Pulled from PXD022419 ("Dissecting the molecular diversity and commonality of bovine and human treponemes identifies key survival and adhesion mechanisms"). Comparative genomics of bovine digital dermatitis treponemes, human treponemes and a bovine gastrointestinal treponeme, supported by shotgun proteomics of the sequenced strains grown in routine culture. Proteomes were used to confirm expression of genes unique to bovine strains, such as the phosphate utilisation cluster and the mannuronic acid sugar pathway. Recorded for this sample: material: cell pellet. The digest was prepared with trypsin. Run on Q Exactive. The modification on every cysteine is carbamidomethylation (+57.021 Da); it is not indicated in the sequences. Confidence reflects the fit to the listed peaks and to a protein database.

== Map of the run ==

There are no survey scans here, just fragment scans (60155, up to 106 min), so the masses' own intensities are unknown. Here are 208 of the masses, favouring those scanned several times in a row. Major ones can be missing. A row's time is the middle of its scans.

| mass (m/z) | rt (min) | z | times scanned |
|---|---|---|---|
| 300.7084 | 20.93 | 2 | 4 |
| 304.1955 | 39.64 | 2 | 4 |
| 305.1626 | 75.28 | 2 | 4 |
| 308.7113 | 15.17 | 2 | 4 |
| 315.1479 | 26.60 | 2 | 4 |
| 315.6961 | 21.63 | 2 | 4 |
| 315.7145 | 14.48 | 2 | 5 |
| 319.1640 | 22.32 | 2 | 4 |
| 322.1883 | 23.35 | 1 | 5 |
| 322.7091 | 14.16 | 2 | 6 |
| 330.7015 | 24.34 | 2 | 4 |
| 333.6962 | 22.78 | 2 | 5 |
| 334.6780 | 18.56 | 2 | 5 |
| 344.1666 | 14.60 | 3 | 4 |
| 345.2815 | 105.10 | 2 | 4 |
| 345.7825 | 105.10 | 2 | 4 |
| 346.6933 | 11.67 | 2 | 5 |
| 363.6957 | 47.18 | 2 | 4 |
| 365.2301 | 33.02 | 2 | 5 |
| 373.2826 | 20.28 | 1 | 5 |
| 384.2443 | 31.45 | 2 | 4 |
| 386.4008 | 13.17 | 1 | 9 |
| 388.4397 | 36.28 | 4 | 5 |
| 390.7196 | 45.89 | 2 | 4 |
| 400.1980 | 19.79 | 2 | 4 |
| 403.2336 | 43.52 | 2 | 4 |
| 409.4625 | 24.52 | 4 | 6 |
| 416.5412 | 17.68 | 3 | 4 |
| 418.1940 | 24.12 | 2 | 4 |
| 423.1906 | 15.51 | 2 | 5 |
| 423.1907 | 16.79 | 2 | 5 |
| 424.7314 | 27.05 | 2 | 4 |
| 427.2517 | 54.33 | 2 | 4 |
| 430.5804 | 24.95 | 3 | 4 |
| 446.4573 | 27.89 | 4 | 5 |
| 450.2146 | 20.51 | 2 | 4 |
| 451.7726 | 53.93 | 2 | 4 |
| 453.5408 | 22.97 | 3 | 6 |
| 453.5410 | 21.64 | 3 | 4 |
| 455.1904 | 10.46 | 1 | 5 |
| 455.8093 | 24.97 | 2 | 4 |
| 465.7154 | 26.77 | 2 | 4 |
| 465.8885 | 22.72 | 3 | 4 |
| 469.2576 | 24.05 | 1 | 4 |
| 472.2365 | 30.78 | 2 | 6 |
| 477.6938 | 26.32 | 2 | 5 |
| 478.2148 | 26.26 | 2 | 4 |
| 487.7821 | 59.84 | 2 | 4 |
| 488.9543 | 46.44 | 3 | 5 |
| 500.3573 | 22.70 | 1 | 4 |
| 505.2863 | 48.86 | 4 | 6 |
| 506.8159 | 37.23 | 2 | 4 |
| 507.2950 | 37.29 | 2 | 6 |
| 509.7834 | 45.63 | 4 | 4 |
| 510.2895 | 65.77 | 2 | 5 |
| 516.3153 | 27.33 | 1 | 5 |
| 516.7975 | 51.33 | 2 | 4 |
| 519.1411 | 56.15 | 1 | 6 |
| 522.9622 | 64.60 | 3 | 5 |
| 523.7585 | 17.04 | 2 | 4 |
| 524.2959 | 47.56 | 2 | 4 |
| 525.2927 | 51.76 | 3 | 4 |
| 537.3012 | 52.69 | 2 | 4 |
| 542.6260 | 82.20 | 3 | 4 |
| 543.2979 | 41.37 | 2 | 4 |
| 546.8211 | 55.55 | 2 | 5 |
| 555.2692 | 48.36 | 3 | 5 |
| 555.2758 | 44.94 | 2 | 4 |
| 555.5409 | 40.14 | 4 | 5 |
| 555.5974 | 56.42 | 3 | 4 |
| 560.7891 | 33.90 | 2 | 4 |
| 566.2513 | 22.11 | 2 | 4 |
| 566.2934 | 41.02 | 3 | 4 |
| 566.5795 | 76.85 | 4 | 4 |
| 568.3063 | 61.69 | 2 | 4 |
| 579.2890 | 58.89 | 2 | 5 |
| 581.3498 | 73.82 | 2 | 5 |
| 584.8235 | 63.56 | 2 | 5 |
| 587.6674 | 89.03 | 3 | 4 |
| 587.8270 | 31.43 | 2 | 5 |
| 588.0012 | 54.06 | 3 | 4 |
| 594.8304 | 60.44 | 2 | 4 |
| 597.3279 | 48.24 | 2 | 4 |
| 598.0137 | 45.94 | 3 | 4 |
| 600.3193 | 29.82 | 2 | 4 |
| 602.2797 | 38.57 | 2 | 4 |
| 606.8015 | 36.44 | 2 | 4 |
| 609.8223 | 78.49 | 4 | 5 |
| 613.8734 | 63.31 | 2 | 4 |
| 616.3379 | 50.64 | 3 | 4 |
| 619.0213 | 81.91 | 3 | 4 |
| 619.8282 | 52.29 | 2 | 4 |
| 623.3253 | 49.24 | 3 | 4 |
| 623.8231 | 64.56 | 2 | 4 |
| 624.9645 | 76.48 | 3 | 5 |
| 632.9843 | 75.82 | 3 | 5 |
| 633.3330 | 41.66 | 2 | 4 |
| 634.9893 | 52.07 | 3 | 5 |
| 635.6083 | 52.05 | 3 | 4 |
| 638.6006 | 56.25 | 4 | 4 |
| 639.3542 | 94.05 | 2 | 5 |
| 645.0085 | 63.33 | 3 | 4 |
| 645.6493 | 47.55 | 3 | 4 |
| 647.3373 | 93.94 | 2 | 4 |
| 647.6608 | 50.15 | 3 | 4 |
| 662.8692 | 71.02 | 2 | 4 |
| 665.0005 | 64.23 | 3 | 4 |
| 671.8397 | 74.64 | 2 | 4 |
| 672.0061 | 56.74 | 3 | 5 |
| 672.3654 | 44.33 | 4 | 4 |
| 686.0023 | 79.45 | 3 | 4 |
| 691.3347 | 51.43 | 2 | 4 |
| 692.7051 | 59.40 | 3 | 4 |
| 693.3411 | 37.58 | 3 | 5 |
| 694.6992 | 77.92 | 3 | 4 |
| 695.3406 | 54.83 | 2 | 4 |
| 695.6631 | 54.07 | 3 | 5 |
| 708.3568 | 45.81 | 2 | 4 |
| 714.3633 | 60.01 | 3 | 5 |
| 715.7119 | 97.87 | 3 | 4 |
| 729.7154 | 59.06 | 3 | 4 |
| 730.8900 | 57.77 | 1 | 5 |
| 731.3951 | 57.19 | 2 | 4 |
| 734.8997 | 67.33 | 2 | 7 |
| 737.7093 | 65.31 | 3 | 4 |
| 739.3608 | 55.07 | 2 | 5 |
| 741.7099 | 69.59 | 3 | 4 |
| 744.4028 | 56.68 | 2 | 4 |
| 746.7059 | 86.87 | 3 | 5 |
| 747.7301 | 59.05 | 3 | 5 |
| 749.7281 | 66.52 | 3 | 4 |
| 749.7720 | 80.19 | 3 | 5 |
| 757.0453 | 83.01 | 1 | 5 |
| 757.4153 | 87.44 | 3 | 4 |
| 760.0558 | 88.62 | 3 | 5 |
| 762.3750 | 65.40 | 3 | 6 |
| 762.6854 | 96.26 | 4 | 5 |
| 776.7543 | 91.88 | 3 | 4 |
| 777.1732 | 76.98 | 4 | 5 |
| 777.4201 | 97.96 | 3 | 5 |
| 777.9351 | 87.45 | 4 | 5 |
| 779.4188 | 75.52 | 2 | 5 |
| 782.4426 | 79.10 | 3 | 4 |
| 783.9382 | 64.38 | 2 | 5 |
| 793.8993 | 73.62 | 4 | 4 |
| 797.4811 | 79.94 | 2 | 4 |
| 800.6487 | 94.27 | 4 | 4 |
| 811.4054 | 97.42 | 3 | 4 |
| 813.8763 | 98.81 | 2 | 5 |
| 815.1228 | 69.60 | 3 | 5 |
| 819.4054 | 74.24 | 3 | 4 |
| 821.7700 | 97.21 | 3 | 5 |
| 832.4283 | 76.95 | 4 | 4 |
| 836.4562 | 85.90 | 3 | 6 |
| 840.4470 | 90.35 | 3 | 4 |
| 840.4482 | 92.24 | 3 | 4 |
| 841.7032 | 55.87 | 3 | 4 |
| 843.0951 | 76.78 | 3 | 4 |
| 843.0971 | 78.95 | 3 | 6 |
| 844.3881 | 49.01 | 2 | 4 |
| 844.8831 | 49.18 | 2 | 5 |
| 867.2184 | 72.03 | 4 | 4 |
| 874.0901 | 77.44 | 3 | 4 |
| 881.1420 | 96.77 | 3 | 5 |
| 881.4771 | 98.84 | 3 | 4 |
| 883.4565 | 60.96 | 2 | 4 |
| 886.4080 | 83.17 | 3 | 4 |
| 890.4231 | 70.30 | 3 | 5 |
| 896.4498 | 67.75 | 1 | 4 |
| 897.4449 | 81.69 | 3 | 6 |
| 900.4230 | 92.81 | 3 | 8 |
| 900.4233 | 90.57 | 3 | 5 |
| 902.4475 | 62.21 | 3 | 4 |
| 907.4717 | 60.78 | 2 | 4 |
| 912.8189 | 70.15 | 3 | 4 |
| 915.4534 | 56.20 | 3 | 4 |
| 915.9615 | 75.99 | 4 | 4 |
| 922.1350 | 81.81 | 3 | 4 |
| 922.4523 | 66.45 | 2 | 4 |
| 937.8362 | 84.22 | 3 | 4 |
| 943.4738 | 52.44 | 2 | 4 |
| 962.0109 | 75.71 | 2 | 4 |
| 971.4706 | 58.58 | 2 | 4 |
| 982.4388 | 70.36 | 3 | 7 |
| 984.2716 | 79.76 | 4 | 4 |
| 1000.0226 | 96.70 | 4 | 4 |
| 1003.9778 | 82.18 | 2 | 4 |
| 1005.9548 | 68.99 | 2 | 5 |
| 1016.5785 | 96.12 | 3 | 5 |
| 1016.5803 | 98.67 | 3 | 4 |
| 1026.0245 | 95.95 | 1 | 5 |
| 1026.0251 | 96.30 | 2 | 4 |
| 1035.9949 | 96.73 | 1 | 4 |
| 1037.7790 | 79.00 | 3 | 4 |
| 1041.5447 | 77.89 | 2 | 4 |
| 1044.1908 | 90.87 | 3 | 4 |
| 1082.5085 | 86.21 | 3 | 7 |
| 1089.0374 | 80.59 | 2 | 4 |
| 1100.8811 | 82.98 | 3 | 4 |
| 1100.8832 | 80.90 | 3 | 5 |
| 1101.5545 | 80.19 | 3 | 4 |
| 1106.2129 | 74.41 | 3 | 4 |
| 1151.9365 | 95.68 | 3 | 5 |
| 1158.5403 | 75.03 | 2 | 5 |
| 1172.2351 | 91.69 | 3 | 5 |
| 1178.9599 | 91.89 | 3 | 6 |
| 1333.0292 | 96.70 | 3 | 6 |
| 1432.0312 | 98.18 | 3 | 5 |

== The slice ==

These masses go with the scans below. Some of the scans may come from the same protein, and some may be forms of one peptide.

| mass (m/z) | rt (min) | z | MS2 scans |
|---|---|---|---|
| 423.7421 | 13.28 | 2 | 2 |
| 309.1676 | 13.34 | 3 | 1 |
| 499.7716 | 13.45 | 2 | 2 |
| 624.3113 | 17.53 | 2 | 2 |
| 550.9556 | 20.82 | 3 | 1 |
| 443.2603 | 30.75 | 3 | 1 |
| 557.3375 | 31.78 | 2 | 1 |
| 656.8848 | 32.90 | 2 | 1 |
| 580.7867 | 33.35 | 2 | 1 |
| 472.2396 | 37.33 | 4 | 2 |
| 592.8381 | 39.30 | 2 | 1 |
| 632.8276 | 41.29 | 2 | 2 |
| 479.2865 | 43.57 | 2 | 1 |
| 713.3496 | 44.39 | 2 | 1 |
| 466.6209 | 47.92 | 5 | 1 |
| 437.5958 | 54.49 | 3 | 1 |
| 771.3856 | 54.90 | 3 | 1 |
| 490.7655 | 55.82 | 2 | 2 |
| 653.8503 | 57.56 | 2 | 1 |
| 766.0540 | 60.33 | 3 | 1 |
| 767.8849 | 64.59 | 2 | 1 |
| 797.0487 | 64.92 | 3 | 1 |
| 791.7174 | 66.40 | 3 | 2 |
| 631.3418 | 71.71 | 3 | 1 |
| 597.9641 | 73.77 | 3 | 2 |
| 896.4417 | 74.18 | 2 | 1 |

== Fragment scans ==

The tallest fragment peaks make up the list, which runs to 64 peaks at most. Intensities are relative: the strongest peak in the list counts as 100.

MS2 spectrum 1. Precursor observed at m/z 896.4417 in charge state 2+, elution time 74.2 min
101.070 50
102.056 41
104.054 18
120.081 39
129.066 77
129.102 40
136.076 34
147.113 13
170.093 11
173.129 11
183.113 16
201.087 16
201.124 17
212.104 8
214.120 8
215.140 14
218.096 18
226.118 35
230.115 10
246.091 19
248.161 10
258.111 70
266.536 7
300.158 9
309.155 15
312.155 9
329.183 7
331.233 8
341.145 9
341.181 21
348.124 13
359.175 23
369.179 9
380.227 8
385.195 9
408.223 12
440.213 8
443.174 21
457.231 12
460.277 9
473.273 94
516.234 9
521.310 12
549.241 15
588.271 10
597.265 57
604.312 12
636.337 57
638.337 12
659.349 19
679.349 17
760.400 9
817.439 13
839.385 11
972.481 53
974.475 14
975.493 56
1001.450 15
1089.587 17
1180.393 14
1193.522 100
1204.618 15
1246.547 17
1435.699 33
Annotation: 147.113 -> y1, 331.233 -> y3, 460.277 -> y4, 817.439 -> y7, 975.493 -> y9, 1435.699 -> y13, 129.066 -> b2, 258.111 -> b3, 129.102 -> y1-H2O, 201.124 -> y2-NH3, 440.213 -> b5-H2O, 101.070 -> a2, 230.115 -> a3, 300.158 -> int(AEV), 348.124 -> int(TMD), 102.056 -> imm E, 104.054 -> imm M
Potential peptides:
* GAEVTMDISADLEELAK - 0.99
Protein: Pseudouridine-5'-phosphate glycosidase (yeiN, A0A0B7GQT0, Treponema phagedenis)

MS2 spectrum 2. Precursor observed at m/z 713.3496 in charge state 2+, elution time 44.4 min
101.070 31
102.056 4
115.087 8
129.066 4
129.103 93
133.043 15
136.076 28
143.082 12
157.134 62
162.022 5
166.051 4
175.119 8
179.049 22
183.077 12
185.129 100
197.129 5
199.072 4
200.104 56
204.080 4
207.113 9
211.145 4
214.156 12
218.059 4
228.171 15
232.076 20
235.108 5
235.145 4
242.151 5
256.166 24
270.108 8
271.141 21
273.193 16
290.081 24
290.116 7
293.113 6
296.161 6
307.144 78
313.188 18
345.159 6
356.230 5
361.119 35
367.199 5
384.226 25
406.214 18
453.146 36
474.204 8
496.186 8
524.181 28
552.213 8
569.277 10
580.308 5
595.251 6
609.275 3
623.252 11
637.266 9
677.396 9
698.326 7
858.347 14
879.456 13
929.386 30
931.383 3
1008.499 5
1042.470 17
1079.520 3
Annotation: 179.049 -> y1, 307.144 -> y2, 406.214 -> y3, 569.277 -> y4, 698.326 -> y5, 858.347 -> y6, 929.386 -> y7, 1042.470 -> y8, 185.129 -> b2, 256.166 -> b3, 384.226 -> b4, 290.116 -> y2-NH3, 367.199 -> b4-NH3, 157.134 -> a2, 228.171 -> a3, 356.230 -> a4, 115.087 -> int(AA-CO), 143.082 -> int(AA), 200.104 -> int(AQ), 204.080 -> int(AC-CO), 214.156 -> int(QI-CO), 232.076 -> int(AC), 242.151 -> int(QI), 271.141 -> int(AAQ), 290.081 -> int(CE), 293.113 -> int(EY), 313.188 -> int(AQI), 345.159 -> int(IAC), 361.119 -> int(ACE), 453.146 -> int(CEY), 474.204 -> int(IACE), 524.181 -> int(ACEY), 552.213 -> int(CEYV), 101.070 -> imm Q, 102.056 -> imm E, 133.043 -> imm C(cam), 136.076 -> imm Y
Potential peptides:
* LAAQIACEYVKC - 0.99
Protein: Pseudouridine-5'-phosphate glycosidase (yeiN, A0A0B7GQT0, Treponema phagedenis)

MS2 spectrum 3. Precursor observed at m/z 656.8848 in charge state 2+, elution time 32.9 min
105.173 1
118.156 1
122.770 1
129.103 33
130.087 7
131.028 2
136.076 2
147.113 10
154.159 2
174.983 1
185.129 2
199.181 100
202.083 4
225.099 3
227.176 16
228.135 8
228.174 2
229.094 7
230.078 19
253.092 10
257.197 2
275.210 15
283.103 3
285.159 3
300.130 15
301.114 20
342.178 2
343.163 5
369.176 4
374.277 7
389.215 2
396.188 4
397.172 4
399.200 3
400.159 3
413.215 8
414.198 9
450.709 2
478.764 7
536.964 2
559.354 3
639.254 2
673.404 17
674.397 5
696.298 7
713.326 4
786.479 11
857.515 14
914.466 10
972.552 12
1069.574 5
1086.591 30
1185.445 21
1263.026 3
Annotation: 147.113 -> y1, 275.210 -> y2, 374.277 -> y3, 559.354 -> y5, 673.404 -> y6, 786.479 -> y7, 857.515 -> y8, 972.552 -> y9, 1086.591 -> y10, 227.176 -> b2, 129.103 -> y1-H2O, 130.087 -> y1-NH3, 257.197 -> y2-H2O, 1069.574 -> y10-NH3, 199.181 -> a2, 185.129 -> int(AI), 202.083 -> int(ND-CO), 228.135 -> int(IN), 229.094 -> int(NN), 230.078 -> int(ND), 285.159 -> int(NAV), 300.130 -> int(NNA), 301.114 -> int(NDA), 342.178 -> int(INN), 343.163 -> int(IND), 399.200 -> int(NNAV), 413.215 -> int(AINN), 414.198 -> int(INDA)
Potential peptides:
* LINDAINNAVKK - 0.99
Protein: Pseudouridine-5'-phosphate glycosidase (yeiN, A0A0B7GQT0, Treponema phagedenis)

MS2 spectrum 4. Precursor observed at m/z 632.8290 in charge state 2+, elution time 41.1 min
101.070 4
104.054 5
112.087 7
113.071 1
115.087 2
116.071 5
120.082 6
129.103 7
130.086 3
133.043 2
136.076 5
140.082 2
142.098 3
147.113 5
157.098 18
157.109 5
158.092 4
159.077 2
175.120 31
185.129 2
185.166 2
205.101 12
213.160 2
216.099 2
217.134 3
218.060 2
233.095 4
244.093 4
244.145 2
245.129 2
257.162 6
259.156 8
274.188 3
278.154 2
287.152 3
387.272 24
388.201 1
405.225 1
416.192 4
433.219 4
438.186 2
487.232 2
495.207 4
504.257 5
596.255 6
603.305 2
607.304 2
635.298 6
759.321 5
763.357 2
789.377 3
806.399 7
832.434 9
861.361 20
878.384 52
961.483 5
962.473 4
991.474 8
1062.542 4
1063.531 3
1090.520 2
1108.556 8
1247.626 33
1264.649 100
Annotation: 175.120 -> y1, 274.188 -> y2, 387.272 -> y3, 832.434 -> y7, 961.483 -> y8, 1108.556 -> y9, 433.219 -> b3, 504.257 -> b4, 635.298 -> b5, 763.357 -> b6, 878.384 -> b7, 991.474 -> b8, 1090.520 -> b9, 157.109 -> y1-H2O, 158.092 -> y1-NH3, 257.162 -> y2-NH3, 287.152 -> b2-NH3, 416.192 -> b3-NH3, 487.232 -> b4-NH3, 861.361 -> b7-NH3, 405.225 -> a3, 607.304 -> a5, 1062.542 -> a9, 1264.649 -> p, 185.166 -> int(IV-CO), 213.160 -> int(IV), 216.099 -> int(QD-CO), 244.093 -> int(QD), 101.070 -> imm Q, 104.054 -> imm M, 112.087 -> imm R-NH3, 120.082 -> imm F
Potential peptides:
* RFEAMQDIVR - 0.99
Protein: Valine--tRNA ligase (valS, A0A0B7H1N8, Treponema phagedenis)
Likely interfering peptide: TMTGLYTGCMK [z=2] - 147.113 -> y1, 233.095 -> b2, 278.154 -> y2, 438.186 -> y3, 495.207 -> y4, 596.255 -> y5, 759.321 -> y6

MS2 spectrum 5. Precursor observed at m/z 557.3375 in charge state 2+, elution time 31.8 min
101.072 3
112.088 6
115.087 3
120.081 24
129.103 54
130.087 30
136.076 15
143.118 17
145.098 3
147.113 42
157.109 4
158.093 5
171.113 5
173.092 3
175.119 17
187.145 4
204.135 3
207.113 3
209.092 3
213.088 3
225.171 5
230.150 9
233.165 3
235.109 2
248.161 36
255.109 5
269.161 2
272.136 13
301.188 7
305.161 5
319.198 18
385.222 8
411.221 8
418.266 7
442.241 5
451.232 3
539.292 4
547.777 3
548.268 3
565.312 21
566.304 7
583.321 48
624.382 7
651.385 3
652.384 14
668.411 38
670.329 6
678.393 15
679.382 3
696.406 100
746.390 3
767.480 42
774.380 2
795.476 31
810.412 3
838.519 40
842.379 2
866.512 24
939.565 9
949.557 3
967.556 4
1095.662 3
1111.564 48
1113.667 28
Annotation: 147.113 -> y1, 248.161 -> y2, 319.198 -> y3, 418.266 -> y4, 272.136 -> b2, 385.222 -> b3, 583.321 -> b5, 696.406 -> b6, 795.476 -> b7, 866.512 -> b8, 967.556 -> b9, 129.103 -> y1-H2O, 130.087 -> y1-NH3, 230.150 -> y2-H2O, 301.188 -> y3-H2O, 255.109 -> b2-NH3, 565.312 -> b5-H2O, 678.393 -> b6-H2O, 679.382 -> b6-NH3, 949.557 -> b9-H2O, 668.411 -> a6, 767.480 -> a7, 838.519 -> a8, 939.565 -> a9, 1113.667 -> p, 143.118 -> int(VA-CO), 145.098 -> int(AT-CO), 171.113 -> int(VA), 173.092 -> int(AT), 112.088 -> imm R-NH3
Potential peptides:
* RDIPTIVATK - 0.99
Protein: Pseudouridine-5'-phosphate glycosidase (yeiN, A0A0B7GQT0, Treponema phagedenis)

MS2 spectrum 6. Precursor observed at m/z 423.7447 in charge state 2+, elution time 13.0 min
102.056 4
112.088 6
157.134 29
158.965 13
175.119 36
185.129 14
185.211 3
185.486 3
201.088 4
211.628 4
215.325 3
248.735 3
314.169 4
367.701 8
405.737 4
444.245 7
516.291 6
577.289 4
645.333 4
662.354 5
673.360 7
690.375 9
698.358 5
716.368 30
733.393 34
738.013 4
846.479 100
Annotation: 175.119 -> y1, 662.354 -> y5, 733.393 -> y6, 185.129 -> b2, 314.169 -> b3, 516.291 -> y4-NH3, 645.333 -> y5-NH3, 716.368 -> y6-NH3, 157.134 -> a2, 846.479 -> p, 201.088 -> int(AE), 102.056 -> imm E, 112.088 -> imm R-NH3
Potential peptides:
* LAETTRR - 0.75
Protein: Valine--tRNA ligase (valS, A0A0B7H1N8, Treponema phagedenis), if the peptide is right

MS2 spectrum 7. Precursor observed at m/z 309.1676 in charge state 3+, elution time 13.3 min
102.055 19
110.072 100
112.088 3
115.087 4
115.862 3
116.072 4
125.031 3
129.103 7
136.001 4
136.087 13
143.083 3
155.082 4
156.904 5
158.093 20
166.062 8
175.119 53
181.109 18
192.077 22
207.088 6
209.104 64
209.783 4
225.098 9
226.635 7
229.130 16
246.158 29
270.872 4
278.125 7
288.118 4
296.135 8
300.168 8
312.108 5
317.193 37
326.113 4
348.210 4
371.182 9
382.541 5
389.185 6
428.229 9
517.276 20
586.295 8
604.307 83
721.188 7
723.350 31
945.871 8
Annotation: 175.119 -> y1, 246.158 -> y2, 317.193 -> y3, 517.276 -> y5, 604.307 -> y6, 371.182 -> y7(2+), 158.093 -> y1-NH3, 229.130 -> y2-NH3, 300.168 -> y3-NH3, 428.229 -> y4-H2O, 586.295 -> y6-H2O, 723.350 -> y7-H2O, 115.087 -> int(AA-CO), 143.083 -> int(AA), 181.109 -> int(AH-CO), 207.088 -> int(HS-H2O), 209.104 -> int(AH), 225.098 -> int(HS), 278.125 -> int(AHS-H2O), 288.118 -> int(SAE), 296.135 -> int(AHS), 102.055 -> imm E, 110.072 -> imm H, 112.088 -> imm R-NH3
Potential peptides:
* LAHSAEAAR - 0.99
Protein: Divergent polysaccharide deacetylase (TPHV1_110093, A0A0B7GTL0, Treponema phagedenis)

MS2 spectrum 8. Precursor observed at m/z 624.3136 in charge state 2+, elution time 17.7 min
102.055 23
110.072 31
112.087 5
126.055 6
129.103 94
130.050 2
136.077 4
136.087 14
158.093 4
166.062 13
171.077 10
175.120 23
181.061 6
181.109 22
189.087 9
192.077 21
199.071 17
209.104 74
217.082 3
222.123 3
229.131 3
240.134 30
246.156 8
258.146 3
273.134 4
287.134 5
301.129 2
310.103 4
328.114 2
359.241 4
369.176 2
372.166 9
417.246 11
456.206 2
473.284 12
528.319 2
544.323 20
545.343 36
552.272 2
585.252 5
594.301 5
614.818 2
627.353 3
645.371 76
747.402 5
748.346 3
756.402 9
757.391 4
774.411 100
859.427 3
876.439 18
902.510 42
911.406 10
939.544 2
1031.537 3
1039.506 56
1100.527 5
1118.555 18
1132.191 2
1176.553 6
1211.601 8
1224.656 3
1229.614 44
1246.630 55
Annotation: 175.120 -> y1, 246.156 -> y2, 359.241 -> y3, 473.284 -> y4, 544.323 -> y5, 645.371 -> y6, 774.411 -> y7, 902.510 -> y8, 1031.537 -> y9, 217.082 -> b2, 158.093 -> y1-NH3, 229.131 -> y2-NH3, 627.353 -> y6-H2O, 756.402 -> y7-H2O, 757.391 -> y7-NH3, 199.071 -> b2-H2O, 328.114 -> b3-H2O, 456.206 -> b4-H2O, 585.252 -> b5-H2O, 102.055 -> a1, 189.087 -> a2, 287.134 -> int(TAN), 112.087 -> imm R-NH3
Potential peptides:
* ESEKETANLAR - 0.90
Protein: Valine--tRNA ligase (valS, A0A0B7H1N8, Treponema phagedenis)

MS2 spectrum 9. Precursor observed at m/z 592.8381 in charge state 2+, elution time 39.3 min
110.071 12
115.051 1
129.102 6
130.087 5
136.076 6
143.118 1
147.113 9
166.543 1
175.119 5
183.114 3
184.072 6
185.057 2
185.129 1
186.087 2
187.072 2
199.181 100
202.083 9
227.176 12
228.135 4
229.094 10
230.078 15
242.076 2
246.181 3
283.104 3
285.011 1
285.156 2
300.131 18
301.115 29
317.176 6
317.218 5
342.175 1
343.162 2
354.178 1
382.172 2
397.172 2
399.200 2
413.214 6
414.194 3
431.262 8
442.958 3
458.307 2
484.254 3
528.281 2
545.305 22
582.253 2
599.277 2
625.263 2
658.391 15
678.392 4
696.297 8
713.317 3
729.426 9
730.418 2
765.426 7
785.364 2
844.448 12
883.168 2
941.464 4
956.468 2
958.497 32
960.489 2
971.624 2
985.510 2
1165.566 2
Against scan 3, the neutral mass is about 128.09 Da lighter. Shared peaks include scan 3's b2 and y1. Moved by the same mass: scan 3's y3 to 246.181 (y2 here), y5 to 431.262 (y4 here), y6 to 545.305 (y5 here), y7 to 658.391 (y6 here), y8 to 729.426 (y7 here).
Annotation: 147.113 -> y1, 246.181 -> y2, 317.218 -> y3, 431.262 -> y4, 545.305 -> y5, 658.391 -> y6, 729.426 -> y7, 844.448 -> y8, 958.497 -> y9, 227.176 -> b2, 129.102 -> y1-H2O, 130.087 -> y1-NH3, 528.281 -> y5-NH3, 941.464 -> y9-NH3, 199.181 -> a2, 185.129 -> int(AI), 186.087 -> int(NA), 187.072 -> int(DA), 228.135 -> int(IN), 229.094 -> int(NN), 230.078 -> int(ND), 285.156 -> int(NAV), 300.131 -> int(NNA), 301.115 -> int(NDA), 342.175 -> int(INN), 343.162 -> int(IND), 399.200 -> int(NNAV), 413.214 -> int(AINN)
Potential peptides:
* LINDAINNAVK - 0.99
Protein: Pseudouridine-5'-phosphate glycosidase (yeiN, A0A0B7GQT0, Treponema phagedenis)
Likely interfering peptide: NSGYSGYIAVR [z=2] - 175.119 -> y1, 202.083 -> b2, 458.307 -> y4, 678.392 -> y6, 765.426 -> y7, 985.510 -> y9

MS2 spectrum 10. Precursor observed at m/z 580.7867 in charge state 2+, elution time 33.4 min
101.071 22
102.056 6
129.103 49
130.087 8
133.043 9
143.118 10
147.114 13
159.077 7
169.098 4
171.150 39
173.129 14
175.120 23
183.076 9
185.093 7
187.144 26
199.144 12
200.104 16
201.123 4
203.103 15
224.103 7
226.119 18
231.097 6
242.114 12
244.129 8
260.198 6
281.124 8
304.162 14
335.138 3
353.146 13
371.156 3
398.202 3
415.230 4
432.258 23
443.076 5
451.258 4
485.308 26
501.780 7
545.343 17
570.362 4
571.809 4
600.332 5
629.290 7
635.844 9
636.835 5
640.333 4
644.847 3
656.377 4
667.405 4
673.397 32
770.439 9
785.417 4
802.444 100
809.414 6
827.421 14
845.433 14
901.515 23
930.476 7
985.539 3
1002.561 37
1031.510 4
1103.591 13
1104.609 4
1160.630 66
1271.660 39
Annotation: 147.114 -> y1, 260.198 -> y2, 485.308 -> y4, 600.332 -> y5, 770.439 -> y7, 930.476 -> y8, 231.097 -> b2, 129.103 -> y1-H2O, 130.087 -> y1-NH3, 203.103 -> a2, 101.071 -> imm Q, 102.056 -> imm E, 133.043 -> imm C(cam)
Potential peptides:
* TECGIDPQLK - 0.90
Protein: Valine--tRNA ligase (valS, A0A0B7H1N8, Treponema phagedenis)

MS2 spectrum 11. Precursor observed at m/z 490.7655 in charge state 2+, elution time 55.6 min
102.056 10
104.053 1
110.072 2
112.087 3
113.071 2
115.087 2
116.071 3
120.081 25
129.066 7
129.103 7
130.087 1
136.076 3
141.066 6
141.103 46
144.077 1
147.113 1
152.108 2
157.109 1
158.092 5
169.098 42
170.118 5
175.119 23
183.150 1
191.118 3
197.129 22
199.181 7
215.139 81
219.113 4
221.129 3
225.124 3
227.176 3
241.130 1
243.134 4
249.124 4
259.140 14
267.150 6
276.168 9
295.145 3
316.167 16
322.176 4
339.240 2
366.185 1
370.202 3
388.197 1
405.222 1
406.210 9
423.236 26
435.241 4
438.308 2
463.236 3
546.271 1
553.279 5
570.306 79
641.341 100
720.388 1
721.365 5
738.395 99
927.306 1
Annotation: 175.119 -> y1, 276.168 -> y2, 423.236 -> y3, 570.306 -> y4, 641.341 -> y5, 738.395 -> y6, 243.134 -> b2, 157.109 -> y1-H2O, 158.092 -> y1-NH3, 259.140 -> y2-NH3, 405.222 -> y3-H2O, 406.210 -> y3-NH3, 553.279 -> y4-NH3, 720.388 -> y6-H2O, 721.365 -> y6-NH3, 225.124 -> b2-H2O, 322.176 -> b3-H2O, 102.056 -> a1, 215.139 -> a2, 141.103 -> int(PA-CO), 169.098 -> int(PA), 191.118 -> int(AF-CO), 219.113 -> int(AF), 221.129 -> int(FT-CO), 249.124 -> int(FT), 267.150 -> int(FF-CO), 295.145 -> int(FF), 316.167 -> int(PAF), 366.185 -> int(AFF), 463.236 -> int(PAFF), 112.087 -> imm R-NH3, 120.081 -> imm F
Potential peptides:
* ELPAFFTR - 0.99
Protein: Pseudouridine-5'-phosphate glycosidase (yeiN, A0A0B7GQT0, Treponema phagedenis)

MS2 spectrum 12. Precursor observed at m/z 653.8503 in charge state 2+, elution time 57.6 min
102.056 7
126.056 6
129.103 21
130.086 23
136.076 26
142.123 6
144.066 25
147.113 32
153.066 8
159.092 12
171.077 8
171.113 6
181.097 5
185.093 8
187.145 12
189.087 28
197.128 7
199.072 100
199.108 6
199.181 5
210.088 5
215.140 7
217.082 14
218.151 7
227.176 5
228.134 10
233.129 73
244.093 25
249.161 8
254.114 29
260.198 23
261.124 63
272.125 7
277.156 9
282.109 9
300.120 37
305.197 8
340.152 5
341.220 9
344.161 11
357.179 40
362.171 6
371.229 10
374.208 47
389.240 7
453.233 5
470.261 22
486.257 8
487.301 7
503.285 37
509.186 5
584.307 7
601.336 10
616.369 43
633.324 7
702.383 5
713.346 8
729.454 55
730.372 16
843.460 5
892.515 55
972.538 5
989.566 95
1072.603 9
Annotation: 147.113 -> y1, 260.198 -> y2, 389.240 -> y3, 503.285 -> y4, 616.369 -> y5, 729.454 -> y6, 892.515 -> y7, 989.566 -> y8, 217.082 -> b2, 129.103 -> y1-H2O, 130.086 -> y1-NH3, 371.229 -> y3-H2O, 486.257 -> y4-NH3, 972.538 -> y8-NH3, 1072.603 -> y9-H2O, 199.072 -> b2-H2O, 300.120 -> b3-H2O, 189.087 -> a2, 171.113 -> int(TP-CO), 181.097 -> int(TP-H2O), 199.108 -> int(TP), 199.181 -> int(LL-CO), 227.176 -> int(LL), 228.134 -> int(LN), 233.129 -> int(PY-CO), 244.093 -> int(NE), 249.161 -> int(YL-CO), 261.124 -> int(PY), 277.156 -> int(YL), 341.220 -> int(LLN), 344.161 -> int(TPY-H2O), 357.179 -> int(LNE), 362.171 -> int(TPY), 374.208 -> int(PYL), 470.261 -> int(LLNE), 601.336 -> int(PYLLN), 102.056 -> imm E, 136.076 -> imm Y
Potential peptides:
* DTTPYLLNEIK - 0.99
Protein: Pseudouridine-5'-phosphate glycosidase (yeiN, A0A0B7GQT0, Treponema phagedenis)

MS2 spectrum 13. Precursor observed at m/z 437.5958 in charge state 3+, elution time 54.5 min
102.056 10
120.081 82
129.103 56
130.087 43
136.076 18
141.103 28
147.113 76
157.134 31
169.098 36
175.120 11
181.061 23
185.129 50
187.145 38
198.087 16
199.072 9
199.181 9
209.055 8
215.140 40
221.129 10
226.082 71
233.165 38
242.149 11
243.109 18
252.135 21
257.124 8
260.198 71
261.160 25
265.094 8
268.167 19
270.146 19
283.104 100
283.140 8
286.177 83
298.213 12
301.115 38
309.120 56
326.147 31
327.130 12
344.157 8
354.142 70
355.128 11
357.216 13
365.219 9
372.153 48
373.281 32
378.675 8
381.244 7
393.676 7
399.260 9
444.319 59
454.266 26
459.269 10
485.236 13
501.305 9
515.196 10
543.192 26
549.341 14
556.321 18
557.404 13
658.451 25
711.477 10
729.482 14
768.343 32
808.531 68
Annotation: 147.113 -> y1, 260.198 -> y2, 373.281 -> y3, 187.145 -> y3(2+), 444.319 -> y4, 557.404 -> y5, 658.451 -> y6, 729.482 -> y7, 301.115 -> b3, 372.153 -> b4, 485.236 -> b5, 129.103 -> y1-H2O, 130.087 -> y1-NH3, 711.477 -> y7-H2O, 808.531 -> y8-H2O, 226.082 -> b2-H2O, 283.104 -> b3-H2O, 354.142 -> b4-H2O, 355.128 -> b4-NH3, 102.056 -> a1, 344.157 -> a4, 141.103 -> int(PA-CO), 157.134 -> int(AI-CO), 169.098 -> int(PA), 185.129 -> int(AI), 215.140 -> int(TI), 242.149 -> int(GAI), 243.109 -> int(NGA), 252.135 -> int(PAT-H2O), 268.167 -> int(ATI-H2O), 270.146 -> int(PAT), 286.177 -> int(ATI), 298.213 -> int(IAI), 357.216 -> int(ATIA), 399.260 -> int(TIAI), 454.266 -> int(PATIA)
Potential peptides:
* ENGAIPATIAIIK - 0.99
Protein: Pseudouridine-5'-phosphate glycosidase (yeiN, A0A0B7GQT0, Treponema phagedenis)

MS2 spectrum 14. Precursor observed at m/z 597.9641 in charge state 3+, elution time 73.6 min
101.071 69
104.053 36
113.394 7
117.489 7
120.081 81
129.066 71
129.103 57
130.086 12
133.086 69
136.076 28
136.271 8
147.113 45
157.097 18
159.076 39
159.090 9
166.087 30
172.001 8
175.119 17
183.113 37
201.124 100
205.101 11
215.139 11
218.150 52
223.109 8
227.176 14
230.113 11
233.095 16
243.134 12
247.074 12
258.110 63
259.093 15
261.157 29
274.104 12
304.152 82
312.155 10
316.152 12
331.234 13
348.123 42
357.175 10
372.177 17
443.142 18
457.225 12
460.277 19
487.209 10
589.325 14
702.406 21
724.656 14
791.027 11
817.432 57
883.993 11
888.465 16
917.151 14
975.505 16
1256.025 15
Same neutral mass as scan 1, at another charge. The peaks in common include that scan's b2, b3, y1, y3, y4, y7 and y9.
Annotation: 147.113 -> y1, 218.150 -> y2, 331.234 -> y3, 460.277 -> y4, 589.325 -> y5, 702.406 -> y6, 817.432 -> y7, 888.465 -> y8, 975.505 -> y9, 129.066 -> b2, 258.110 -> b3, 357.175 -> b4, 129.103 -> y1-H2O, 130.086 -> y1-NH3, 201.124 -> y2-NH3, 101.071 -> a2, 230.113 -> a3, 159.076 -> int(SA), 205.101 -> int(TM-CO), 215.139 -> int(LE-CO), 233.095 -> int(TM), 243.134 -> int(LE), 247.074 -> int(MD), 259.093 -> int(EE), 274.104 -> int(SAD), 316.152 -> int(DIS), 348.123 -> int(TMD), 372.177 -> int(LEE), 104.053 -> imm M
Potential peptides:
* GAEVTMDISADLEELAK - 0.99
Protein: Pseudouridine-5'-phosphate glycosidase (yeiN, A0A0B7GQT0, Treponema phagedenis)

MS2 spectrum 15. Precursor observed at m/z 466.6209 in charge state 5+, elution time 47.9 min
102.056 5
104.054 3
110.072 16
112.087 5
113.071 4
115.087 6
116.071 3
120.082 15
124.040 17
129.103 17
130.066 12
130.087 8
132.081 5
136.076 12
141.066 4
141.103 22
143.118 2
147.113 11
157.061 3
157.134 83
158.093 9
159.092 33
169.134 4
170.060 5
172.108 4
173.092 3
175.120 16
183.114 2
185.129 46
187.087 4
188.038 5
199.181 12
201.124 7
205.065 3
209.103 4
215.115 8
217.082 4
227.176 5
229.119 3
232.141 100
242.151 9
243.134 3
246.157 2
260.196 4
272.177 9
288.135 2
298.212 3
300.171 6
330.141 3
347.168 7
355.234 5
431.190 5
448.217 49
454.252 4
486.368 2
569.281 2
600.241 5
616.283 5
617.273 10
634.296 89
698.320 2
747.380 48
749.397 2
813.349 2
Annotation: no assignments
Potential peptides: no reliable match
Part of the spectrum fits: ALLWTDGR [z=2] - 175.120 -> y1, 185.129 -> b2, 232.141 -> y2, 298.212 -> b3, 347.168 -> y3, 448.217 -> y4, 634.296 -> y5, 747.380 -> y6

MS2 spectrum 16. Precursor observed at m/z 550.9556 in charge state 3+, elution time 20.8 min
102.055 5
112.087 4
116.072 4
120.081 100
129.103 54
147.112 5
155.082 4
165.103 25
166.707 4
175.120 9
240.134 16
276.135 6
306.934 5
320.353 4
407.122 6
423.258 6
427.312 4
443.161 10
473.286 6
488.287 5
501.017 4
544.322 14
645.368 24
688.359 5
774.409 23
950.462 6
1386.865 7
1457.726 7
Relative to scan 8, this peptide measures about 403.23 Da heavier. Recurring here: scan 8's y1, y4, y5, y6 and y7.
Annotation: 175.120 -> y1, 473.286 -> y4, 544.322 -> y5, 645.368 -> y6, 774.409 -> y7, 688.359 -> y12(2+), 276.135 -> b2, 102.055 -> imm E, 112.087 -> imm R-NH3, 120.081 -> imm F
Potential peptides:
* FQKESEKETANLAR - 0.90
Protein: Valine--tRNA ligase (valS, A0A0B7H1N8, Treponema phagedenis)

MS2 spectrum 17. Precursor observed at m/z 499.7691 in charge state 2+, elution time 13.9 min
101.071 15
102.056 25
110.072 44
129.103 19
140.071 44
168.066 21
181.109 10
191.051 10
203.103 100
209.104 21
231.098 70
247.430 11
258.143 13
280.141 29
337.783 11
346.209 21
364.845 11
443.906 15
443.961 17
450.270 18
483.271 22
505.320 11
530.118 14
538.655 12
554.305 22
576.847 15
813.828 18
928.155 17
Annotation: 346.209 -> y3, 483.271 -> y4, 554.305 -> y5, 231.098 -> b2, 129.103 -> y1-H2O, 258.143 -> y2-NH3, 203.103 -> a2, 181.109 -> int(AH-CO), 209.104 -> int(AH), 280.141 -> int(AHA), 101.071 -> imm Q, 102.056 -> imm E, 110.072 -> imm H
Potential peptides:
* TETIAHAQK - 0.99
Protein: Divergent polysaccharide deacetylase (TPHV1_110093, A0A0B7GTL0, Treponema phagedenis)

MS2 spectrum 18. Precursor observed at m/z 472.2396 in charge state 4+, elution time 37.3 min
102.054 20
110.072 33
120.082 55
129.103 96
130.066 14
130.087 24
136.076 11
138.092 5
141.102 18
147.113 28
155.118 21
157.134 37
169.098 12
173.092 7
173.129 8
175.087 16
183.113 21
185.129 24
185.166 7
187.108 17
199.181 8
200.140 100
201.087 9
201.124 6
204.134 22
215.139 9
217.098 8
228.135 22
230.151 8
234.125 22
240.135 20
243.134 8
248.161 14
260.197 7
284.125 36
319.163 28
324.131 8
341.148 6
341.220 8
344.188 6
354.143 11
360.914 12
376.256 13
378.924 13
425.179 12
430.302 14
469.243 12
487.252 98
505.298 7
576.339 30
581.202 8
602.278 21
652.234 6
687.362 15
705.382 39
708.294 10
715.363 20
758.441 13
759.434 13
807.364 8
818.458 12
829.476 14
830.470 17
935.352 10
Annotation: 147.113 -> y1, 248.161 -> y2, 376.256 -> y3, 505.298 -> y4, 576.339 -> y5, 705.382 -> y6, 818.458 -> y7, 129.103 -> y1-H2O, 130.087 -> y1-NH3, 230.151 -> y2-H2O, 687.362 -> y6-H2O, 344.188 -> y6-H2O(2+), 234.125 -> a2, 240.135 -> int(APA), 284.125 -> int(PAD), 324.131 -> int(DHA), 354.143 -> int(TDH), 425.179 -> int(TDHA), 102.054 -> imm E, 110.072 -> imm H, 120.082 -> imm F
Potential peptides:
* NFTDHAPADVIEAEKTK - 0.90
Protein: Valine--tRNA ligase (valS, A0A0B7H1N8, Treponema phagedenis)

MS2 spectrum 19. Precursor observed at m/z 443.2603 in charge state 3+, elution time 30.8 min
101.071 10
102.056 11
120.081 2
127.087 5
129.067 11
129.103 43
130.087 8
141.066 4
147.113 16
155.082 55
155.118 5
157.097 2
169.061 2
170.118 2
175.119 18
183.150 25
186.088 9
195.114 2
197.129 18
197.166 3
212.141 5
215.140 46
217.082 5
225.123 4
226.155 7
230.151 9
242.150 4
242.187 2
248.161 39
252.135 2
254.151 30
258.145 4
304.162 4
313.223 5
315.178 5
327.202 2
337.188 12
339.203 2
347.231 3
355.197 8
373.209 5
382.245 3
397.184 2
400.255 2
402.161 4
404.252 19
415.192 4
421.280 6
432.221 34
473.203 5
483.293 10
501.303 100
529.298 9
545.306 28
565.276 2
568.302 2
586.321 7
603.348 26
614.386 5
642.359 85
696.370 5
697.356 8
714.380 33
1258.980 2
Annotation: 147.113 -> y1, 248.161 -> y2, 347.231 -> y3, 404.252 -> y4, 501.303 -> y5, 614.386 -> y6, 242.187 -> b2, 313.223 -> b3, 400.255 -> b4, 529.298 -> b5, 586.321 -> b6, 714.380 -> b7, 129.103 -> y1-H2O, 130.087 -> y1-NH3, 230.151 -> y2-H2O, 483.293 -> y5-H2O, 242.150 -> y5-H2O(2+), 382.245 -> b4-H2O, 568.302 -> b6-H2O, 696.370 -> b7-H2O, 697.356 -> b7-NH3, 254.151 -> int(PGV), 258.145 -> int(GVT), 339.203 -> int(QIP), 355.197 -> int(PGVT), 402.161 -> int(SEGQ), 101.071 -> imm Q, 102.056 -> imm E
Potential peptides:
* KLASEGQIPGVTK - 0.50
* KLASEGQLPGVTK - 0.50
The sequence fits with Ile and with Leu.
Protein: Small ribosomal subunit protein uS14 (rpsZ, A0AAE6IW37, Treponema phagedenis)

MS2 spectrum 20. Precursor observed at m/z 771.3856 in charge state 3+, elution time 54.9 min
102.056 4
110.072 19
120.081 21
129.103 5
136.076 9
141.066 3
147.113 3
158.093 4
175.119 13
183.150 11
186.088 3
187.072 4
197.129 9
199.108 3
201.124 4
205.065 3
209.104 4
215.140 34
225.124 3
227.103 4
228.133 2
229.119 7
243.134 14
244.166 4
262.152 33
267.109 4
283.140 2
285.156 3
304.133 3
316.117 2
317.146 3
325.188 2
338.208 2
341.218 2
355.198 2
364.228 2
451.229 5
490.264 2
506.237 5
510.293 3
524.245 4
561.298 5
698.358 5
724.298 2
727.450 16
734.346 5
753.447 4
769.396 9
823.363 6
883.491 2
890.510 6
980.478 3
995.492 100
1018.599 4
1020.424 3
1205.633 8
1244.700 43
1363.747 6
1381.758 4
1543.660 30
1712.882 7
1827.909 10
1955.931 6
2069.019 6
Annotation: 175.119 -> y1, 262.152 -> y2, 490.264 -> y4, 561.298 -> y5, 698.358 -> y6, 769.396 -> y7, 995.492 -> y9, 1205.633 -> y11, 229.119 -> b2, 724.298 -> b7, 823.363 -> b8, 158.093 -> y1-NH3, 201.124 -> a2, 186.088 -> int(AN), 199.108 -> int(PE-CO), 205.065 -> int(GM(+15.99)), 209.104 -> int(AH), 227.103 -> int(PE), 283.140 -> int(ANP), 285.156 -> int(VAN), 304.133 -> int(GM(+15.99)V), 325.188 -> int(NPI), 506.237 -> int(PEAHA), 102.056 -> imm E, 110.072 -> imm H, 120.081 -> imm F
Potential peptides:
* LDFGSGM(+15.99)VVANPIPEAHAIDSR - 0.99
Protein: Pseudouridine-5'-phosphate glycosidase (yeiN, A0A0B7GQT0, Treponema phagedenis)
Likely interfering peptide: ELLEDAMEHPEKYPQLTIR [z=3] - 243.134 -> b2, 727.450 -> y6, 890.510 -> y7, 1244.700 -> y10, 1381.758 -> y11, 1712.882 -> y14, 1827.909 -> y15

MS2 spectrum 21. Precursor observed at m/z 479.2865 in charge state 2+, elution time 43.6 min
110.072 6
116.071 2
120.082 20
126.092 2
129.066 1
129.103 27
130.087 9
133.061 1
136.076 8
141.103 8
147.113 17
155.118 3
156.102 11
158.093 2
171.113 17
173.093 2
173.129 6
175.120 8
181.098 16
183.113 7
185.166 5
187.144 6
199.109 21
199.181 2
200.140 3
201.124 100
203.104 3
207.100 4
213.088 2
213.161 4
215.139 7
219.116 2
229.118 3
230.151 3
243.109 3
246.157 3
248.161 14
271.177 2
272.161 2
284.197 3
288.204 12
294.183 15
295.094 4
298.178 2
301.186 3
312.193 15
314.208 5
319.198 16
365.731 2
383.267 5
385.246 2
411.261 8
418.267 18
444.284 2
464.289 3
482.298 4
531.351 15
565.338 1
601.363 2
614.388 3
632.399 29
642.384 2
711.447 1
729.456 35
Compared with scan 5, this peptide measures about 156.10 Da lighter. Shared peaks include that scan's y1, y2, y3 and y4. Moved by the same mass: that scan's b3 to 229.118 (b2 here).
Annotation: 147.113 -> y1, 248.161 -> y2, 319.198 -> y3, 418.267 -> y4, 531.351 -> y5, 632.399 -> y6, 729.456 -> y7, 229.118 -> b2, 129.103 -> y1-H2O, 130.087 -> y1-NH3, 230.151 -> y2-H2O, 301.186 -> y3-H2O, 614.388 -> y6-H2O, 711.447 -> y7-H2O, 201.124 -> a2, 298.178 -> a3, 171.113 -> int(VA), 173.093 -> int(AT), 181.098 -> int(PT-H2O), 185.166 -> int(IV-CO), 187.144 -> int(TI-CO), 199.109 -> int(PT), 213.161 -> int(IV), 215.139 -> int(TI), 272.161 -> int(VAT), 284.197 -> int(IVA), 294.183 -> int(IPT-H2O), 312.193 -> int(IPT), 314.208 -> int(TIV), 385.246 -> int(TIVA), 411.261 -> int(PTIV), 482.298 -> int(PTIVA)
Potential peptides:
* DIPTIVATK - 0.99
Protein: Pseudouridine-5'-phosphate glycosidase (yeiN, A0A0B7GQT0, Treponema phagedenis)

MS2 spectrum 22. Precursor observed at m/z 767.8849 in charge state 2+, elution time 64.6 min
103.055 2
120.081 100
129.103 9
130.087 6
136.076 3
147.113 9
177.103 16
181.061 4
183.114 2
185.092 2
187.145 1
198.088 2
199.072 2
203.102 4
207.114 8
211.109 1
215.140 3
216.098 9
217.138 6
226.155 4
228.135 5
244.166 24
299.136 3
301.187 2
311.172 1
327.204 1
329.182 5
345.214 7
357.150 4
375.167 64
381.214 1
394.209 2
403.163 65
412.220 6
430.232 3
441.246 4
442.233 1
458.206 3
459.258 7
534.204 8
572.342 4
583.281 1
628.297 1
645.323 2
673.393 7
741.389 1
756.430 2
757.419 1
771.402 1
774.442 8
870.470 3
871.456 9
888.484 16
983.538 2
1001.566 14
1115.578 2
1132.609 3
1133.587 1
Annotation: 147.113 -> y1, 244.166 -> y2, 345.214 -> y3, 459.258 -> y4, 572.342 -> y5, 673.393 -> y6, 774.442 -> y7, 888.484 -> y8, 1001.566 -> y9, 1132.609 -> y10, 199.072 -> b2, 403.163 -> b4, 534.204 -> b5, 129.103 -> y1-H2O, 130.087 -> y1-NH3, 226.155 -> y2-H2O, 327.204 -> y3-H2O, 441.246 -> y4-H2O, 442.233 -> y4-NH3, 756.430 -> y7-H2O, 757.419 -> y7-NH3, 870.470 -> y8-H2O, 871.456 -> y8-NH3, 1115.578 -> y10-NH3, 181.061 -> b2-H2O, 375.167 -> a4, 185.092 -> int(TT-H2O), 187.145 -> int(TL-CO), 198.088 -> int(NT-H2O), 203.102 -> int(TT), 215.140 -> int(TL), 216.098 -> int(NT), 228.135 -> int(LN), 311.172 -> int(LNT-H2O), 329.182 -> int(LNT), 430.232 -> int(LNTT), 120.081 -> imm F
Potential peptides:
* (-17.03)-QSGFMLNTTLNTPK - 0.99
Protein: Pseudouridine-5'-phosphate glycosidase (yeiN, A0A0B7GQT0, Treponema phagedenis)

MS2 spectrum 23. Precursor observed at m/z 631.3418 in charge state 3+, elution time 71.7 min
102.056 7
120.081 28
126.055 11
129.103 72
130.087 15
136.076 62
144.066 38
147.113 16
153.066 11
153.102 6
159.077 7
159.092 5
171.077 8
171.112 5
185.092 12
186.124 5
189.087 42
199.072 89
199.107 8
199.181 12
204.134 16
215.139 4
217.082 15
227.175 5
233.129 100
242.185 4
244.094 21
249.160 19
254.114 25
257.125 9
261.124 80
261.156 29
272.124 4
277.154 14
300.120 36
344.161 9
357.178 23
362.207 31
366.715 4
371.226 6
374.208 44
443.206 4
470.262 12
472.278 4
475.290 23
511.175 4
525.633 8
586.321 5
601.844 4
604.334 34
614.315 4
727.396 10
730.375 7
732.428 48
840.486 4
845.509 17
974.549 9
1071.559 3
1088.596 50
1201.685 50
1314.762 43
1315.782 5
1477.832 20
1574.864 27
Compared with scan 12, this peptide measures about 585.32 Da heavier. The peaks in common include scan 12's b2 and y1. Shifted by that mass: scan 12's y2 to 845.509 (y8 here), y3 to 974.549 (y9 here), y4 to 1088.596 (y10 here), y5 to 1201.685 (y11 here), y6 to 1314.762 (y12 here).
Annotation: 147.113 -> y1, 204.134 -> y2, 261.156 -> y3, 362.207 -> y4, 475.290 -> y5, 604.334 -> y6, 732.428 -> y7, 366.715 -> y7(2+), 845.509 -> y8, 974.549 -> y9, 1088.596 -> y10, 1201.685 -> y11, 1314.762 -> y12, 1477.832 -> y13, 1574.864 -> y14, 525.633 -> y14(3+), 217.082 -> b2, 129.103 -> y1-H2O, 130.087 -> y1-NH3, 186.124 -> y2-H2O, 586.321 -> y6-H2O, 1071.559 -> y10-NH3, 199.072 -> b2-H2O, 300.120 -> b3-H2O, 189.087 -> a2, 159.077 -> int(TG), 171.112 -> int(TP-CO), 199.107 -> int(TP), 199.181 -> int(LL-CO), 215.139 -> int(IT), 227.175 -> int(LL), 233.129 -> int(PY-CO), 242.185 -> int(IK), 244.094 -> int(NE), 249.160 -> int(YL-CO), 261.124 -> int(PY), 277.154 -> int(YL), 357.178 -> int(LNE), 371.226 -> int(EIK), 374.208 -> int(PYL), 470.262 -> int(LLNE), 472.278 -> int(KEIT), 730.375 -> int(PYLLNE), 102.056 -> imm E, 136.076 -> imm Y
Potential peptides:
* DTTPYLLNEIKEITGGK - 0.99
Protein: Pseudouridine-5'-phosphate glycosidase (yeiN, A0A0B7GQT0, Treponema phagedenis)

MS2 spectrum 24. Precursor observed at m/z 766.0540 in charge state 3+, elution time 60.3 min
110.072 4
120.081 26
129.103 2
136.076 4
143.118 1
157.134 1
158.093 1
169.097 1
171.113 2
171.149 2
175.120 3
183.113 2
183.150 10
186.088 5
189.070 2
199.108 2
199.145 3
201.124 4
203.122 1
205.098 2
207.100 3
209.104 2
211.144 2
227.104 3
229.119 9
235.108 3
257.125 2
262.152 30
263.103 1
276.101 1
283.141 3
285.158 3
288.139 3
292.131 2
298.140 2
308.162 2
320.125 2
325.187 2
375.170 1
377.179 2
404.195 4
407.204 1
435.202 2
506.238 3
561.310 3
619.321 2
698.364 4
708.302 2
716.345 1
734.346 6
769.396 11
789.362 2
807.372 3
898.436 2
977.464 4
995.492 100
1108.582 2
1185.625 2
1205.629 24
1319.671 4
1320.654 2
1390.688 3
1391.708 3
Against scan 20, this peptide measures about 15.99 Da lighter. The peaks in common include that scan's b2, y1, y2, y6, y7, y9 and y11. Shifted by that mass: that scan's b7 to 708.302, b8 to 807.372.
Annotation: 175.120 -> y1, 262.152 -> y2, 377.179 -> y3, 698.364 -> y6, 769.396 -> y7, 898.436 -> y8, 995.492 -> y9, 1108.582 -> y10, 1205.629 -> y11, 1319.671 -> y12, 229.119 -> b2, 708.302 -> b7, 807.372 -> b8, 977.464 -> b10, 158.093 -> y1-NH3, 789.362 -> b8-H2O, 201.124 -> a2, 143.118 -> int(VA-CO), 171.113 -> int(VA), 171.149 -> int(VV-CO), 183.150 -> int(PI-CO), 186.088 -> int(AN), 189.070 -> int(GM), 199.108 -> int(PE-CO), 199.145 -> int(VV), 205.098 -> int(FG), 209.104 -> int(AH), 211.144 -> int(PI), 227.104 -> int(PE), 235.108 -> int(DF-CO), 263.103 -> int(DF), 276.101 -> int(SGM), 283.141 -> int(ANP), 285.158 -> int(VAN), 288.139 -> int(GMV), 292.131 -> int(FGS), 298.140 -> int(PEA), 320.125 -> int(DFG), 325.187 -> int(NPI), 375.170 -> int(SGMV), 435.202 -> int(PEAH), 506.238 -> int(PEAHA), 619.321 -> int(PEAHAI), 110.072 -> imm H, 120.081 -> imm F
Potential peptides:
* LDFGSGMVVANPIPEAHAIDSR - 0.99
Protein: Pseudouridine-5'-phosphate glycosidase (yeiN, A0A0B7GQT0, Treponema phagedenis)

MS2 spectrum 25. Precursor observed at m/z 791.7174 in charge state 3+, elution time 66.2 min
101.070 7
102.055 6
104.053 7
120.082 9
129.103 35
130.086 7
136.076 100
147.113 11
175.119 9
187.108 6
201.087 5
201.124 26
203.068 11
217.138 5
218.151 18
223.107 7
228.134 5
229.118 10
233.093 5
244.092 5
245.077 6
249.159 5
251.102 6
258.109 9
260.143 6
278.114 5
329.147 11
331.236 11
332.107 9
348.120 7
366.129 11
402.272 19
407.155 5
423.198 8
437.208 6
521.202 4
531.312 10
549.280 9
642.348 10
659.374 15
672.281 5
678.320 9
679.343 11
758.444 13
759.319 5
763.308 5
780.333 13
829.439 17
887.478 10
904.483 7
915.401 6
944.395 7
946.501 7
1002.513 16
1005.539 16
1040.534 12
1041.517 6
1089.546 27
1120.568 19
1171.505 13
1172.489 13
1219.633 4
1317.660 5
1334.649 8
Annotation: 147.113 -> y1, 218.151 -> y2, 331.236 -> y3, 402.272 -> y4, 531.312 -> y5, 659.374 -> y6, 758.444 -> y7, 887.478 -> y8, 1002.513 -> y9, 1089.546 -> y10, 1317.660 -> y12, 260.143 -> b2, 780.333 -> b6, 1171.505 -> b9, 129.103 -> y1-H2O, 130.086 -> y1-NH3, 201.124 -> y2-NH3, 642.348 -> y6-NH3, 763.308 -> b6-NH3, 201.087 -> int(EA), 203.068 -> int(SD), 228.134 -> int(VQ), 229.118 -> int(LD), 244.092 -> int(NE), 245.077 -> int(DE), 258.109 -> int(QE), 278.114 -> int(NY), 329.147 -> int(QEA), 332.107 -> int(SDE), 407.155 -> int(YNE), 521.202 -> int(NYNE), 101.070 -> imm Q, 102.055 -> imm E, 104.053 -> imm M, 136.076 -> imm Y
Potential peptides:
* MKNYNEYLDISDEVQEALAK - 0.99
Protein: Pseudouridine-5'-phosphate glycosidase (yeiN, A0A0B7GQT0, Treponema phagedenis)

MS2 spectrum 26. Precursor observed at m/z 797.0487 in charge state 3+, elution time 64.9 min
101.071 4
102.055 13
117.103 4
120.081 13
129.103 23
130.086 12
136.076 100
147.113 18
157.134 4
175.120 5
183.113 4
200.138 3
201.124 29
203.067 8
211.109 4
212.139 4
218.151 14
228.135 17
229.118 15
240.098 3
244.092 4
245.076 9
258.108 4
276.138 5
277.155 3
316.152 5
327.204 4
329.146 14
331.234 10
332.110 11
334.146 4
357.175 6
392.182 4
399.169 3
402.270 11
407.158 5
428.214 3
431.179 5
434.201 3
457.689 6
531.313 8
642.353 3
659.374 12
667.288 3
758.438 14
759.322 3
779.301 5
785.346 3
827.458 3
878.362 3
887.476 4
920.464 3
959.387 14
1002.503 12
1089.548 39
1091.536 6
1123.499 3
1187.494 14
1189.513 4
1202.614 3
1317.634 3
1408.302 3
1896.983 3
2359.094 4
Against scan 25, this peptide measures about 15.99 Da heavier. Recurring here: that scan's y4, y5, y6, y7, y8, y9, y10 and y12. Moved by the same mass: that scan's b2 to 276.138, b9 to 1187.494.
Annotation: 147.113 -> y1, 218.151 -> y2, 331.234 -> y3, 402.270 -> y4, 531.313 -> y5, 659.374 -> y6, 758.438 -> y7, 887.476 -> y8, 1002.503 -> y9, 1089.548 -> y10, 1202.614 -> y11, 1317.634 -> y12, 276.138 -> b2, 667.288 -> b5, 334.146 -> b5(2+), 959.387 -> b7, 1187.494 -> b9, 129.103 -> y1-H2O, 130.086 -> y1-NH3, 200.138 -> y2-H2O, 201.124 -> y2-NH3, 642.353 -> y6-NH3, 212.139 -> b2-CH4SO, 779.301 -> b6-NH3, 1123.499 -> b9-CH4SO, 203.067 -> int(SD), 228.135 -> int(VQ), 229.118 -> int(LD), 240.098 -> int(QE-H2O), 244.092 -> int(NE), 245.076 -> int(DE), 258.108 -> int(QE), 277.155 -> int(YL), 316.152 -> int(DIS), 329.146 -> int(QEA), 332.110 -> int(SDE), 357.175 -> int(EVQ), 392.182 -> int(YLD), 407.158 -> int(YNE), 428.214 -> int(VQEA), 431.179 -> int(DISD), 101.071 -> imm Q, 102.055 -> imm E, 136.076 -> imm Y
Potential peptides:
* M(+15.99)KNYNEYLDISDEVQEALAK - 0.99
Protein: Pseudouridine-5'-phosphate glycosidase (yeiN, A0A0B7GQT0, Treponema phagedenis)

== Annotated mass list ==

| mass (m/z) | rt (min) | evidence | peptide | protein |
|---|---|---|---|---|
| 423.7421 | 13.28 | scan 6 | LAETTRR (uncertain) | valS, if the peptide is right |
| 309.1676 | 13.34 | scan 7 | LAHSAEAAR | Divergent polysaccharide deacetylase (A0A0B7GTL0) |
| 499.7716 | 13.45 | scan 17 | TETIAHAQK | Divergent polysaccharide deacetylase (A0A0B7GTL0) |
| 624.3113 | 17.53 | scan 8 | ESEKETANLAR | valS |
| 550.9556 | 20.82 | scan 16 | FQKESEKETANLAR | valS |
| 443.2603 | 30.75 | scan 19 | KLASEGQIPGVTK (I or L uncertain) | rpsZ |
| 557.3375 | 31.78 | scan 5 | RDIPTIVATK | yeiN |
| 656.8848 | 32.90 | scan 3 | LINDAINNAVKK | yeiN |
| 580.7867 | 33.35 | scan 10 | TECGIDPQLK | valS |
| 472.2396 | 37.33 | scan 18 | NFTDHAPADVIEAEKTK | valS |
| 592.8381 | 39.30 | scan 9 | LINDAINNAVK | yeiN |
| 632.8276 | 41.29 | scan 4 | RFEAMQDIVR | valS |
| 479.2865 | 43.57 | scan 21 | DIPTIVATK | yeiN |
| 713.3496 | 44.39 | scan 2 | LAAQIACEYVKC | yeiN |
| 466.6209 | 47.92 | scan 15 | unassigned | - |
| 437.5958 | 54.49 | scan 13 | ENGAIPATIAIIK | yeiN |
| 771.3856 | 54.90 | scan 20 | LDFGSGM(+15.99)VVANPIPEAHAIDSR | yeiN |
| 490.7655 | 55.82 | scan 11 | ELPAFFTR | yeiN |
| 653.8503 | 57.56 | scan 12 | DTTPYLLNEIK | yeiN |
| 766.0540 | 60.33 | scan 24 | LDFGSGMVVANPIPEAHAIDSR | yeiN |
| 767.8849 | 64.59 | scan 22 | (-17.03)-QSGFMLNTTLNTPK | yeiN |
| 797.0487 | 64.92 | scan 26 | M(+15.99)KNYNEYLDISDEVQEALAK | yeiN |
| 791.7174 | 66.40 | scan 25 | MKNYNEYLDISDEVQEALAK | yeiN |
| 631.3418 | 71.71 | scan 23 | DTTPYLLNEIKEITGGK | yeiN |
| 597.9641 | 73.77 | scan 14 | GAEVTMDISADLEELAK | yeiN |
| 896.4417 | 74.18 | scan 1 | GAEVTMDISADLEELAK | yeiN |

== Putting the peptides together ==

- Scans 1, 2, 3, 5, 9, 11, 12, 13, 14, 20, 21, 22, 23, 24, 25 and 26: 13 peptides of Pseudouridine-5'-phosphate glycosidase (yeiN, A0A0B7GQT0, Treponema phagedenis). These scans cover residues 1-20, 54-66, 94-103, 136-152, 189-210, 222-255, 265-281 and 296-307 of its 307 residues.
- Scans 4, 8, 10, 16 and 18: 5 peptides of Valine--tRNA ligase (valS, A0A0B7H1N8, Treponema phagedenis). These scans cover residues 746-755, 762-771, 843-856 and 865-881 of its 900 residues. Scan 6 may belong here too.
- Scans 7 and 17: 2 peptides of Divergent polysaccharide deacetylase (TPHV1_110093, A0A0B7GTL0, Treponema phagedenis). These scans cover residues 132-140 and 266-274 of its 455 residues.